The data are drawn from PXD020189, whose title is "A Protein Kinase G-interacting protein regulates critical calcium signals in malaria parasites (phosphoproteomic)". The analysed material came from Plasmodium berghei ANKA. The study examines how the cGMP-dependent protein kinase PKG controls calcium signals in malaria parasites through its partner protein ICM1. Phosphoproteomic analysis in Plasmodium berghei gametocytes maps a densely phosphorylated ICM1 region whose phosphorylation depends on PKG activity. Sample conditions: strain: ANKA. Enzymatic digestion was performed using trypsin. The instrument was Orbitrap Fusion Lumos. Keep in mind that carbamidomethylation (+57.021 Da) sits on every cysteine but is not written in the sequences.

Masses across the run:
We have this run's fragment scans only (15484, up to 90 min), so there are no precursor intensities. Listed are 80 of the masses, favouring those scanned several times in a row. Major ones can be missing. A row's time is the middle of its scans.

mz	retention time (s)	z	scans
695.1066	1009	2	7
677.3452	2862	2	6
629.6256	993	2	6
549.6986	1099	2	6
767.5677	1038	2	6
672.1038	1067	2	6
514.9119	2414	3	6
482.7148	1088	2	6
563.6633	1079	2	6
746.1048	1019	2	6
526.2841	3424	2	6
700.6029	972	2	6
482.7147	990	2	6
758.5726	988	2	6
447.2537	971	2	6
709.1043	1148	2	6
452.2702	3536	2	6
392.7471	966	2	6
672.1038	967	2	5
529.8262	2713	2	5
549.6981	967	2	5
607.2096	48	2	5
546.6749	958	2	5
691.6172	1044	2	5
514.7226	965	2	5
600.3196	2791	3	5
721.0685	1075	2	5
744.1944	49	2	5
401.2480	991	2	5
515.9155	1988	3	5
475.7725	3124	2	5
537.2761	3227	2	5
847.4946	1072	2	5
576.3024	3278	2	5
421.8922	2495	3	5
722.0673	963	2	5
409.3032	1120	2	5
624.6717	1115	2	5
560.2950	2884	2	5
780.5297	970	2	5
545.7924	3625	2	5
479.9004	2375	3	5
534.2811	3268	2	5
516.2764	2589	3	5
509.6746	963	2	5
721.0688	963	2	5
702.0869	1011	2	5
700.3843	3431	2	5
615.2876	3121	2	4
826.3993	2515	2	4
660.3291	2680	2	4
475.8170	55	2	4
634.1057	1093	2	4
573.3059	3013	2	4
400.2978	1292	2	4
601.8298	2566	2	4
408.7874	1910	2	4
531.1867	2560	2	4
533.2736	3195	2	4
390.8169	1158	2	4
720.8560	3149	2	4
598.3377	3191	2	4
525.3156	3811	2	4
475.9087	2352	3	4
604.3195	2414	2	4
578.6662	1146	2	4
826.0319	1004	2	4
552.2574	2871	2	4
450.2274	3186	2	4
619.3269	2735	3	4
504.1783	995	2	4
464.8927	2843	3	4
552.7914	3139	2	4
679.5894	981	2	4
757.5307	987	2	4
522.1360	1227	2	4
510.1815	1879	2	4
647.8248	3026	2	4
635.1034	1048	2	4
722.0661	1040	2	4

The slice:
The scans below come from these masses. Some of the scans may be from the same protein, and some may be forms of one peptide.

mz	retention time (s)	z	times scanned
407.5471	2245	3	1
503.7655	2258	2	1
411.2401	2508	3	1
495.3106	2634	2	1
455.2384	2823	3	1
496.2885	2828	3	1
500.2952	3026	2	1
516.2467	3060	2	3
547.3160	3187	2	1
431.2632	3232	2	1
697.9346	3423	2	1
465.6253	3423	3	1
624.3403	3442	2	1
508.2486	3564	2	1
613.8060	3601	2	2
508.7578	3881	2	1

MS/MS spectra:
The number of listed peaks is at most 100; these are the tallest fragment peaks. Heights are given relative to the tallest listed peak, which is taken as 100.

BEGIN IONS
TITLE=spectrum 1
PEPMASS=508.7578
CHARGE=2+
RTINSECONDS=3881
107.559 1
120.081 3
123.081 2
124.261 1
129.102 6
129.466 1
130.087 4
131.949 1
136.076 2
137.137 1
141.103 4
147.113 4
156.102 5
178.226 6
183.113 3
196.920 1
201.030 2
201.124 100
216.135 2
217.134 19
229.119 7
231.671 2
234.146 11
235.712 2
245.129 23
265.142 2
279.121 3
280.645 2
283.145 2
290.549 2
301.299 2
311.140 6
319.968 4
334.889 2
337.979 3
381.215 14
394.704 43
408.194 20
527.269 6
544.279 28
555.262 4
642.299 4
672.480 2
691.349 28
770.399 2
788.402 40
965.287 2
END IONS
Call: DIPFYFSK (99%)
Source protein: nucleoside-diphosphate kinase (PBANKA_0104400, A0A509AAB1)
Ions assigned: 120.081 = Imm-F; 129.102 = y1-H2O; 130.087 = y1-NH3; 136.076 = Imm-Y; 147.113 = y1; 201.124 = a2; 216.135 = y2-H2O; 217.134 = PF-CO internal; 229.119 = b2; 234.146 = y2; 245.129 = PF internal; 283.145 = FY-CO internal; 311.140 = FY internal; 381.215 = y3; 394.704 = y6++; 408.194 = PFY internal; 544.279 = y4; 555.262 = PFYF internal; 642.299 = PFYFS internal; 691.349 = y5; 788.402 = y6

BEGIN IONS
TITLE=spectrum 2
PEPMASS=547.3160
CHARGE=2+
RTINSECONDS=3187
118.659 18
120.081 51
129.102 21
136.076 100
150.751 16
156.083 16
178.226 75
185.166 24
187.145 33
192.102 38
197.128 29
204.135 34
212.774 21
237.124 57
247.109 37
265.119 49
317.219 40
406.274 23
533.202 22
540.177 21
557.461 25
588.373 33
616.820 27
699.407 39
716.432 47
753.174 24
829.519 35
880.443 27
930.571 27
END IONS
Call: YTIQSALIGK (99%)
Source protein: Ferlin-like protein (PBANKA_1224400, A0A509ANC5)
Ions assigned: 129.102 = y1-H2O; 136.076 = Imm-Y; 204.135 = y2; 237.124 = a2; 247.109 = b2-H2O; 265.119 = b2; 317.219 = y3; 588.373 = y6; 699.407 = y7-NH3; 716.432 = y7; 829.519 = y8; 930.571 = y9

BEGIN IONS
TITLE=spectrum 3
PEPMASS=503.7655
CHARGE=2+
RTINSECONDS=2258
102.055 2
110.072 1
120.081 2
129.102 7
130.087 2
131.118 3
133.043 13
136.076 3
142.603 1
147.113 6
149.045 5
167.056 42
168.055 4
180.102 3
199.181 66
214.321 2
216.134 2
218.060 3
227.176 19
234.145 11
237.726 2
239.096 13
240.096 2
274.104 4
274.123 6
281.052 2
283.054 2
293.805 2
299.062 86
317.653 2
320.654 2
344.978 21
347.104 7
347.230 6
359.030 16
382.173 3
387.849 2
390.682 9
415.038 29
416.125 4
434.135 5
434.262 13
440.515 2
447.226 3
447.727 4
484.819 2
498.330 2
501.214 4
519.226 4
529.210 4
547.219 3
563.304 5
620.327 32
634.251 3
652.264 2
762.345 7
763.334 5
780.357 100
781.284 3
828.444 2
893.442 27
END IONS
Call: ILCGESLSK (99%)
Source protein: nucleoside-diphosphate kinase (PBANKA_0104400, A0A509AAB1)
Ions assigned: 102.055 = Imm-E; 129.102 = y1-H2O; 130.087 = y1-NH3; 133.043 = Imm-C(cam); 147.113 = y1; 199.181 = a2; 216.134 = y2-H2O; 218.060 = CG internal; 227.176 = b2; 234.145 = y2; 274.104 = GES internal; 274.123 = LC internal; 347.104 = CGE internal; 347.230 = y3; 382.173 = y7-NH3++; 390.682 = y7++; 434.135 = CGES internal; 434.262 = y4; 447.226 = y8++; 563.304 = y5; 620.327 = y6; 762.345 = y7-H2O; 763.334 = y7-NH3; 780.357 = y7; 893.442 = y8

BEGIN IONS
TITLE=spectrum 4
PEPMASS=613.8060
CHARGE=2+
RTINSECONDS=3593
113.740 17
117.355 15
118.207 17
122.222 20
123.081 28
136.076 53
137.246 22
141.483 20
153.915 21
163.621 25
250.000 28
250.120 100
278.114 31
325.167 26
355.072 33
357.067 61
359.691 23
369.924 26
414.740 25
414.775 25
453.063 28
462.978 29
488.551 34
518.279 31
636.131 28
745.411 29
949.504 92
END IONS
Call: NYGFNILEEK (90%)
Source protein: nucleoside-diphosphate kinase (PBANKA_0104400, A0A509AAB1)
Ions assigned: 136.076 = Imm-Y; 250.120 = a2; 278.114 = b2; 518.279 = y4; 745.411 = y6; 949.504 = y8

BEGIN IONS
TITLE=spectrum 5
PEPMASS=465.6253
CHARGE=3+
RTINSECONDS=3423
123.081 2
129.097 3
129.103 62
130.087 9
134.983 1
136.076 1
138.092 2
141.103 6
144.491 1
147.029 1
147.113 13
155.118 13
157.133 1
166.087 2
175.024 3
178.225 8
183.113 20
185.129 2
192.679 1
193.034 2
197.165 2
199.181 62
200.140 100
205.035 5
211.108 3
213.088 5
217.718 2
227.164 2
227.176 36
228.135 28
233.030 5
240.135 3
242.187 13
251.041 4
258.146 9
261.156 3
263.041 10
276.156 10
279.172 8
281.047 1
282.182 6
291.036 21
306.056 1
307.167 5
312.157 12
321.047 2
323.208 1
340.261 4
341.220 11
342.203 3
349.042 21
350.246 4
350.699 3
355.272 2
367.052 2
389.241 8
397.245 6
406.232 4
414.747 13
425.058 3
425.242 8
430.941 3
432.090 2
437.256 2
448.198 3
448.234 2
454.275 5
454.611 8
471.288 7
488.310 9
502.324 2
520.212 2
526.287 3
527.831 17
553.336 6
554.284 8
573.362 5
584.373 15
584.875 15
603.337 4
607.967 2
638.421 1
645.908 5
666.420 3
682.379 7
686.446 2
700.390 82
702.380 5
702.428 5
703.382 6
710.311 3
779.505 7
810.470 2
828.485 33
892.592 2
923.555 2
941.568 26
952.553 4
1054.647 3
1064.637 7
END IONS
Call: NLIIIKPDVIEK (99%)
Source protein: nucleoside-diphosphate kinase (PBANKA_0104400, A0A509AAB1)
Ions assigned: 129.103 = y1-H2O; 130.087 = y1-NH3; 147.113 = y1; 199.181 = LI-CO internal; 200.140 = a2; 211.108 = b2-NH3; 213.088 = PD internal; 227.176 = LI internal; 228.135 = b2; 242.187 = IK internal; 258.146 = y2-H2O; 276.156 = y2; 312.157 = PDV internal; 323.208 = b3-H2O; 340.261 = LII internal; 341.220 = b3; 342.203 = VIE internal; 350.699 = y6++; 355.272 = IIK internal; 389.241 = y3; 406.232 = y7-NH3++; 414.747 = y7++; 425.242 = PDVI internal; 471.288 = y8++; 488.310 = y4; 527.831 = y9++; 554.284 = PDVIE internal; 584.373 = y10++; 584.875 = y10++ isotope; 603.337 = y5; 682.379 = y6-H2O; 700.390 = y6; 810.470 = y7-H2O; 828.485 = y7; 923.555 = y8-H2O; 941.568 = y8; 1054.647 = y9
Likely interfering peptide: EGHVDTALALLEK (3+, m/z 465.92): 502.324 = y4; 573.362 = y5; 686.446 = y6; 710.311 = b7

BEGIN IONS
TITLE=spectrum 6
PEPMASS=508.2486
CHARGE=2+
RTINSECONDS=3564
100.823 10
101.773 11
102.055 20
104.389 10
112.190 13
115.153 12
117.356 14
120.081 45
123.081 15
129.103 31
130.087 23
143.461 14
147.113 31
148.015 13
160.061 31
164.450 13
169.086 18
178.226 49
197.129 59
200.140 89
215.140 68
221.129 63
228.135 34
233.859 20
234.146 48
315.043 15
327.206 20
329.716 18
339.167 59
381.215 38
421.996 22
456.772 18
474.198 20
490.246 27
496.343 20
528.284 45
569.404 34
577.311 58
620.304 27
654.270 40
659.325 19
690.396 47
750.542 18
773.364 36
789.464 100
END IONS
Call: EINMFFSK (99%)
Source protein: nucleoside-diphosphate kinase (PBANKA_0104400, A0A509AAB1)
Ions assigned: 102.055 = a1; 120.081 = Imm-F; 129.103 = y1-H2O; 130.087 = y1-NH3; 147.113 = y1; 215.140 = a2; 234.146 = y2; 339.167 = b3-H2O; 381.215 = y3; 528.284 = y4; 659.325 = y5; 773.364 = y6
Likely interfering peptide: NIVLSAFPR (2+, m/z 508.80): 228.135 = b2; 327.206 = b3; 577.311 = y5; 690.396 = y6; 789.464 = y7

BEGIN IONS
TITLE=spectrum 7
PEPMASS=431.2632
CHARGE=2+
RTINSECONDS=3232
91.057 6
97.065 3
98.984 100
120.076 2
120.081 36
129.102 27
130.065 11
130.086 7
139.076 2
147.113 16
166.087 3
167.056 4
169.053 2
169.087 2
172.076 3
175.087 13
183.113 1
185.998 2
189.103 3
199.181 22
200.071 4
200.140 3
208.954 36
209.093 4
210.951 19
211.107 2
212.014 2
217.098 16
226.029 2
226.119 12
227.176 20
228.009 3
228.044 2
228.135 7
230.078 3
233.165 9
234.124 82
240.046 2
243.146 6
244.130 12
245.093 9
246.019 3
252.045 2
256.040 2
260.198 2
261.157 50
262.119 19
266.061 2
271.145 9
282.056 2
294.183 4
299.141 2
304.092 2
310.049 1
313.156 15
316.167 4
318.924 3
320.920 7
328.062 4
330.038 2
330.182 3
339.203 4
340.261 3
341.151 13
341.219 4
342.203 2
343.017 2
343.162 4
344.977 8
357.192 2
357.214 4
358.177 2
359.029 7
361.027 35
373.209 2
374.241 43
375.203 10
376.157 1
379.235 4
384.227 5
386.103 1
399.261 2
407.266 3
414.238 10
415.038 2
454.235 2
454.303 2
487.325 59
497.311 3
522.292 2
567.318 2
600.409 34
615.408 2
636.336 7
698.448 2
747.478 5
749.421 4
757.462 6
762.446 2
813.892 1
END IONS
Call: NFIILNK (98%)
Source protein: nucleoside-diphosphate kinase (PBANKA_0104400, A0A509AAB1)
Ions assigned: 120.081 = Imm-F; 129.102 = y1-H2O; 130.086 = y1-NH3; 147.113 = y1; 199.181 = II-CO internal; 200.140 = LN-CO internal; 227.176 = II internal; 228.135 = LN internal; 234.124 = a2; 243.146 = y2-H2O; 244.130 = y2-NH3; 245.093 = b2-NH3; 261.157 = y2; 262.119 = b2; 340.261 = IIL internal; 341.219 = ILN internal; 357.192 = b3-H2O; 357.214 = y3-NH3; 358.177 = b3-NH3; 374.241 = y3; 375.203 = b3; 454.303 = IILN internal; 487.325 = y4; 600.409 = y5; 747.478 = y6

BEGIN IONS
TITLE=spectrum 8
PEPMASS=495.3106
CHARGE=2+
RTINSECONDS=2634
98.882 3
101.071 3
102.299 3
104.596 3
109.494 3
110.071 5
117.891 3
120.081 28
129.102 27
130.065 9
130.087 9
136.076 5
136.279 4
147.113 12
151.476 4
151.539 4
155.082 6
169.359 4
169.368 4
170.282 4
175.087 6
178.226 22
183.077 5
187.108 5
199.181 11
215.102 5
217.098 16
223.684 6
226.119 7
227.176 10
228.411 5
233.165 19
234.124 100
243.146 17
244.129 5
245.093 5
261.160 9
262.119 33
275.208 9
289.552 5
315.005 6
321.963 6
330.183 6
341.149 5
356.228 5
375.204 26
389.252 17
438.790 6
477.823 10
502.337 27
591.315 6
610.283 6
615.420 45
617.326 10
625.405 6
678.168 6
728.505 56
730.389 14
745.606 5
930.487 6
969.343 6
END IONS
Compared with scan 7, this peptide measures about 128.09 Da heavier. Recurring here: scan 7's b2, b3 and y1. Shifted by that mass: scan 7's y2 to 389.252 (y3 here), y3 to 502.337 (y4 here), y4 to 615.420 (y5 here), y5 to 728.505 (y6 here).
Call: NFIILNKK (99%)
Source protein: nucleoside-diphosphate kinase (PBANKA_0104400, A0A509AAB1)
Ions assigned: 120.081 = Imm-F; 129.102 = y1-H2O; 130.087 = y1-NH3; 147.113 = y1; 199.181 = II-CO internal; 227.176 = II internal; 233.165 = FI-CO internal; 234.124 = a2; 243.146 = NK internal; 245.093 = b2-NH3; 261.160 = FI internal; 262.119 = b2; 275.208 = y2; 356.228 = LNK internal; 375.204 = b3; 389.252 = y3; 502.337 = y4; 615.420 = y5; 728.505 = y6

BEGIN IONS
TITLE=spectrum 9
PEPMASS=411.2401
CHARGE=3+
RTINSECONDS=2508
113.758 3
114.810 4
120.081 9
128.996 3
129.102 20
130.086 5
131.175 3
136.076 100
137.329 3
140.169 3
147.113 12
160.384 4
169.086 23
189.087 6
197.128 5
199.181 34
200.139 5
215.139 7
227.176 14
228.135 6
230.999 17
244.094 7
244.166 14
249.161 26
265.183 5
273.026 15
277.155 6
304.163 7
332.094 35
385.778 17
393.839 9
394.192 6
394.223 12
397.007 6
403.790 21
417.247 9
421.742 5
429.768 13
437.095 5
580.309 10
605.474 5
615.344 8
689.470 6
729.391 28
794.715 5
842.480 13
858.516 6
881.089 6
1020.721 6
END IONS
Call: YLLLNENKPK (99%)
Source protein: Ferlin-like protein (PBANKA_1224400, A0A509ANC5)
Ions assigned: 129.102 = y1-H2O; 130.086 = y1-NH3; 136.076 = Imm-Y; 147.113 = y1; 244.166 = y2; 249.161 = a2; 277.155 = b2; 421.742 = y7++; 615.344 = y5; 729.391 = y6; 842.480 = y7

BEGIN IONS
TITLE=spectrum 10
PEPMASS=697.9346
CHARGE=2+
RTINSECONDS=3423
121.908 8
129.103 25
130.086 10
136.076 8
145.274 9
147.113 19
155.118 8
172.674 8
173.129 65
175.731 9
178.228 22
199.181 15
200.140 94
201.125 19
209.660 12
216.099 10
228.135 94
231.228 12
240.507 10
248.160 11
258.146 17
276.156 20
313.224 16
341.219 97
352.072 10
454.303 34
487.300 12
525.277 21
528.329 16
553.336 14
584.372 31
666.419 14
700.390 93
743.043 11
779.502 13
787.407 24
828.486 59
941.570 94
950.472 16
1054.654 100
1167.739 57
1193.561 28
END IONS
Same neutral mass as scan 5, in a different charge state and at about the same time. Shared peaks include that scan's b3, y1, y2, y6, y7, y8, y9 and y10++.
Call: NLIIIKPDVIEK (99%)
Source protein: nucleoside-diphosphate kinase (PBANKA_0104400, A0A509AAB1)
Ions assigned: 129.103 = y1-H2O; 130.086 = y1-NH3; 147.113 = y1; 200.140 = a2; 228.135 = b2; 258.146 = y2-H2O; 276.156 = y2; 313.224 = a3; 341.219 = b3; 454.303 = b4; 584.372 = y10++; 700.390 = y6; 828.486 = y7; 941.570 = y8; 1054.654 = y9; 1167.739 = y10

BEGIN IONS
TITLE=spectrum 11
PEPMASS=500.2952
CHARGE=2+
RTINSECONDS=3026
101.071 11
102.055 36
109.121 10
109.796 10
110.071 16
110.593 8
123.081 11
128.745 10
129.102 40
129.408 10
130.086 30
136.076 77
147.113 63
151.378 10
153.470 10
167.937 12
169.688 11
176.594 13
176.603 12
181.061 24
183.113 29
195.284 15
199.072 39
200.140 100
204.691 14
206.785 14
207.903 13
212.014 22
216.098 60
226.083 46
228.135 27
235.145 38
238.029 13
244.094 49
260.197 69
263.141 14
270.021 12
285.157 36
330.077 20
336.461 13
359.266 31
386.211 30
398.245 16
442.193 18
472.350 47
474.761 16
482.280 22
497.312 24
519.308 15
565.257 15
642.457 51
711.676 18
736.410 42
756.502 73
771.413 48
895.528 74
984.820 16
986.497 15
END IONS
Call: NENGILVIK (99%)
Source protein: nucleoside-diphosphate kinase (PBANKA_0104400, A0A509AAB1)
Ions assigned: 102.055 = Imm-E; 129.102 = y1-H2O; 130.086 = y1-NH3; 147.113 = y1; 216.098 = a2; 226.083 = b2-H2O; 244.094 = b2; 260.197 = y2; 285.157 = NGI internal; 359.266 = y3; 472.350 = y4; 642.457 = y6; 756.502 = y7

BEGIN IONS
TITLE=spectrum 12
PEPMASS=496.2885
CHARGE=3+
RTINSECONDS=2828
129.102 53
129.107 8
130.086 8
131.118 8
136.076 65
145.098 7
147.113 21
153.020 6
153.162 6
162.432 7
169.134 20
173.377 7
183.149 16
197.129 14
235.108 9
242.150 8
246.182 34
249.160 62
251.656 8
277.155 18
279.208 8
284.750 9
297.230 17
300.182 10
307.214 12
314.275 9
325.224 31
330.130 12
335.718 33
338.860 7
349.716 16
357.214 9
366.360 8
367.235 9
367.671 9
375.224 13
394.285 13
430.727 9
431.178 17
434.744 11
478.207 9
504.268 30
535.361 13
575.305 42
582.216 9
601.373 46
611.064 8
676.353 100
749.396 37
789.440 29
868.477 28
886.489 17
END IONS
Call: YIKPVPLTAEEVK (99%)
Source protein: Heat shock protein 110, putative (PBANKA_1357200, A0A509APN5)
Ions assigned: 129.102 = y1-H2O; 130.086 = y1-NH3; 136.076 = Imm-Y; 147.113 = y1; 169.134 = PV-CO internal; 197.129 = PV internal; 246.182 = y2; 249.160 = a2; 251.656 = b4++; 277.155 = b2; 325.224 = KPV internal; 330.130 = AEE internal; 349.716 = b6++; 357.214 = y3-H2O; 375.224 = y3; 431.178 = TAEE internal; 434.744 = y8-H2O++; 504.268 = y4; 575.305 = y5; 601.373 = b5; 676.353 = y6; 789.440 = y7; 868.477 = y8-H2O; 886.489 = y8

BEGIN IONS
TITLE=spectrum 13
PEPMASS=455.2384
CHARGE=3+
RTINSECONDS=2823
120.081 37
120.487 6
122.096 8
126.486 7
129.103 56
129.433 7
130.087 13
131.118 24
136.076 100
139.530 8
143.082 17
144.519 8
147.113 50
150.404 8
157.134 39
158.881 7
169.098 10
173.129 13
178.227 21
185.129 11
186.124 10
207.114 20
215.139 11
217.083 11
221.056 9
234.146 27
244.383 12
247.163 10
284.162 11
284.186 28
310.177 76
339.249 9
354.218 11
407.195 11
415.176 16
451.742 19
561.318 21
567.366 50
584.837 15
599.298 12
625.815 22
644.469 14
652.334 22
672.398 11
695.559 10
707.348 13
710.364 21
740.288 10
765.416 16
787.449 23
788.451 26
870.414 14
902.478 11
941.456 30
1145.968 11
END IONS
Call: LAYNHLNIDYK (99%)
Source protein: Heat shock protein 110, putative (PBANKA_1357200, A0A509APN5)
Ions assigned: 129.103 = y1-H2O; 130.087 = y1-NH3; 136.076 = Imm-Y; 147.113 = y1; 157.134 = a2; 185.129 = b2; 310.177 = y2; 407.195 = y3-H2O; 415.176 = YNH internal; 451.742 = y7++; 599.298 = b5; 625.815 = y10++; 652.334 = y5; 765.416 = y6; 902.478 = y7

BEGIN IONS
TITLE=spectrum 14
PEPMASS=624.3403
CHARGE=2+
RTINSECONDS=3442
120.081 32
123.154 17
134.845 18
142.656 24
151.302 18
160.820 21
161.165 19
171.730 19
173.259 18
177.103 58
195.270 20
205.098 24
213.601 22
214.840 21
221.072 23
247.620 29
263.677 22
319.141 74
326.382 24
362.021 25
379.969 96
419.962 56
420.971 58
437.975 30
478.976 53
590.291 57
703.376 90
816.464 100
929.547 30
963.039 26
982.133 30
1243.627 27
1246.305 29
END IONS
Call: GFNILLNNQSK (99%)
Source protein: Heat shock protein 110, putative (PBANKA_1357200, A0A509APN5)
Ions assigned: 120.081 = Imm-F; 177.103 = a2; 205.098 = b2; 319.141 = b3; 590.291 = y5; 703.376 = y6; 816.464 = y7; 929.547 = y8

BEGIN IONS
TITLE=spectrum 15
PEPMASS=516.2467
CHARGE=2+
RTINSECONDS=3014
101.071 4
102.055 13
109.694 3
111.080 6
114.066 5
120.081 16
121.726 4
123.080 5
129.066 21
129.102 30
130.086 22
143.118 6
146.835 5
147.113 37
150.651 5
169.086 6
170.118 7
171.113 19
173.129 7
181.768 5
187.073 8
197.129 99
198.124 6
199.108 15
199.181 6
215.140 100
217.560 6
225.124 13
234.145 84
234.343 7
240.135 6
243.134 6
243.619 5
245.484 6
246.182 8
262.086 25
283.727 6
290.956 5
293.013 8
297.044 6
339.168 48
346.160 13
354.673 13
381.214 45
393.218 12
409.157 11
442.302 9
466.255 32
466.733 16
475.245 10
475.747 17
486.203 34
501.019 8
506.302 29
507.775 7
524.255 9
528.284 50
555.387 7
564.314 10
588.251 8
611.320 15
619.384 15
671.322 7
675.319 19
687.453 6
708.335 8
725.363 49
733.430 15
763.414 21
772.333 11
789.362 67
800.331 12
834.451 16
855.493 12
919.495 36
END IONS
Compared with scan 6, the neutral mass is about 16.00 Da heavier. Shared peaks include that scan's y1, y2, y3 and y4. Moved by the same mass: scan 6's y5 to 675.319, y6 to 789.362.
Call: EINM(+15.99)FFSK (99%)
Source protein: nucleoside-diphosphate kinase (PBANKA_0104400, A0A509AAB1)
Ions assigned: 102.055 = a1; 120.081 = Imm-F; 129.102 = y1-H2O; 130.086 = y1-NH3; 147.113 = y1; 215.140 = a2; 225.124 = b2-H2O; 234.145 = y2; 243.134 = b2; 262.086 = NM(+15.99) internal; 339.168 = b3-H2O; 381.214 = y3; 409.157 = NM(+15.99)F internal; 486.203 = b4-H2O; 528.284 = y4; 611.320 = y5-CH4SO; 675.319 = y5; 725.363 = y6-CH4SO; 772.333 = y6-NH3; 789.362 = y6
Likely interfering peptide: LGENIIM(+15.99)VK (2+, m/z 516.79): 171.113 = b2; 246.182 = y2; 393.218 = y3; 506.302 = y4; 619.384 = y5; 733.430 = y6; 919.495 = y8

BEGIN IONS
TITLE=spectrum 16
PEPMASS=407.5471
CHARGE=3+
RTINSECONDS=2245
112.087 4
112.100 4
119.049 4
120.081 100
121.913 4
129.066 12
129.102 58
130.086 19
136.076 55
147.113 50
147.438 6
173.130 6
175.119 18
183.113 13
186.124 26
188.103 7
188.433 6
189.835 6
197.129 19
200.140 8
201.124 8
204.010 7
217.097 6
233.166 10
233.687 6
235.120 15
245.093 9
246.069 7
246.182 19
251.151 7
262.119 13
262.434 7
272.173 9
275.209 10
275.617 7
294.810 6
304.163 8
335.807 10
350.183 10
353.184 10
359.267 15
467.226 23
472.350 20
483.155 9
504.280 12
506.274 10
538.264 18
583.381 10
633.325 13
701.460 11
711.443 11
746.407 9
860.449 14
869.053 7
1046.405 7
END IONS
Call: FNVNIENDKK (99%)
Source protein: Heat shock protein 110, putative (PBANKA_1357200, A0A509APN5)
Ions assigned: 120.081 = Imm-F; 129.102 = y1-H2O; 130.086 = y1-NH3; 147.113 = y1; 245.093 = b2-NH3; 262.119 = b2; 275.209 = y2; 504.280 = y4; 633.325 = y5; 746.407 = y6; 860.449 = y7

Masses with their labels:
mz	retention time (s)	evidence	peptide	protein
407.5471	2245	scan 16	FNVNIENDKK	Heat shock protein 110, putative (A0A509APN5)
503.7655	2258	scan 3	ILCGESLSK	nucleoside-diphosphate kinase (A0A509AAB1)
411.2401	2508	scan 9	YLLLNENKPK	Ferlin-like protein (A0A509ANC5)
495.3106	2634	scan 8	NFIILNKK	nucleoside-diphosphate kinase (A0A509AAB1)
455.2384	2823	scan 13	LAYNHLNIDYK	Heat shock protein 110, putative (A0A509APN5)
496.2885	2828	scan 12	YIKPVPLTAEEVK	Heat shock protein 110, putative (A0A509APN5)
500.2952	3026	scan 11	NENGILVIK	nucleoside-diphosphate kinase (A0A509AAB1)
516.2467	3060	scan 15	EINM(+15.99)FFSK	nucleoside-diphosphate kinase (A0A509AAB1)
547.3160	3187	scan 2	YTIQSALIGK	Ferlin-like protein (A0A509ANC5)
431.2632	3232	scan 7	NFIILNK	nucleoside-diphosphate kinase (A0A509AAB1)
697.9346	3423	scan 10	NLIIIKPDVIEK	nucleoside-diphosphate kinase (A0A509AAB1)
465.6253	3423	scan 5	NLIIIKPDVIEK	nucleoside-diphosphate kinase (A0A509AAB1)
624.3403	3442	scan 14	GFNILLNNQSK	Heat shock protein 110, putative (A0A509APN5)
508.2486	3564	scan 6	EINMFFSK	nucleoside-diphosphate kinase (A0A509AAB1)
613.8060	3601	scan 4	NYGFNILEEK	nucleoside-diphosphate kinase (A0A509AAB1)
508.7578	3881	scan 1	DIPFYFSK	nucleoside-diphosphate kinase (A0A509AAB1)

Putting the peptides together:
- Scans 1, 3, 4, 5, 6, 7, 8, 10, 11 and 15: 8 peptides of nucleoside-diphosphate kinase (PBANKA_0104400, A0A509AAB1). These scans cover residues 31-38, 119-126, 150-161, 233-241, 276-283, 288-296 and 314-323 of its 1657 residues.
- Scans 2 and 9: 2 peptides of Ferlin-like protein (PBANKA_1224400, A0A509ANC5). These scans cover residues 88-97 and 594-603 of its 1641 residues.
- Scans 12, 13, 14 and 16: 4 peptides of Heat shock protein 110, putative (PBANKA_1357200, A0A509APN5). These scans cover residues 46-56, 184-194, 320-329 and 639-651 of its 917 residues.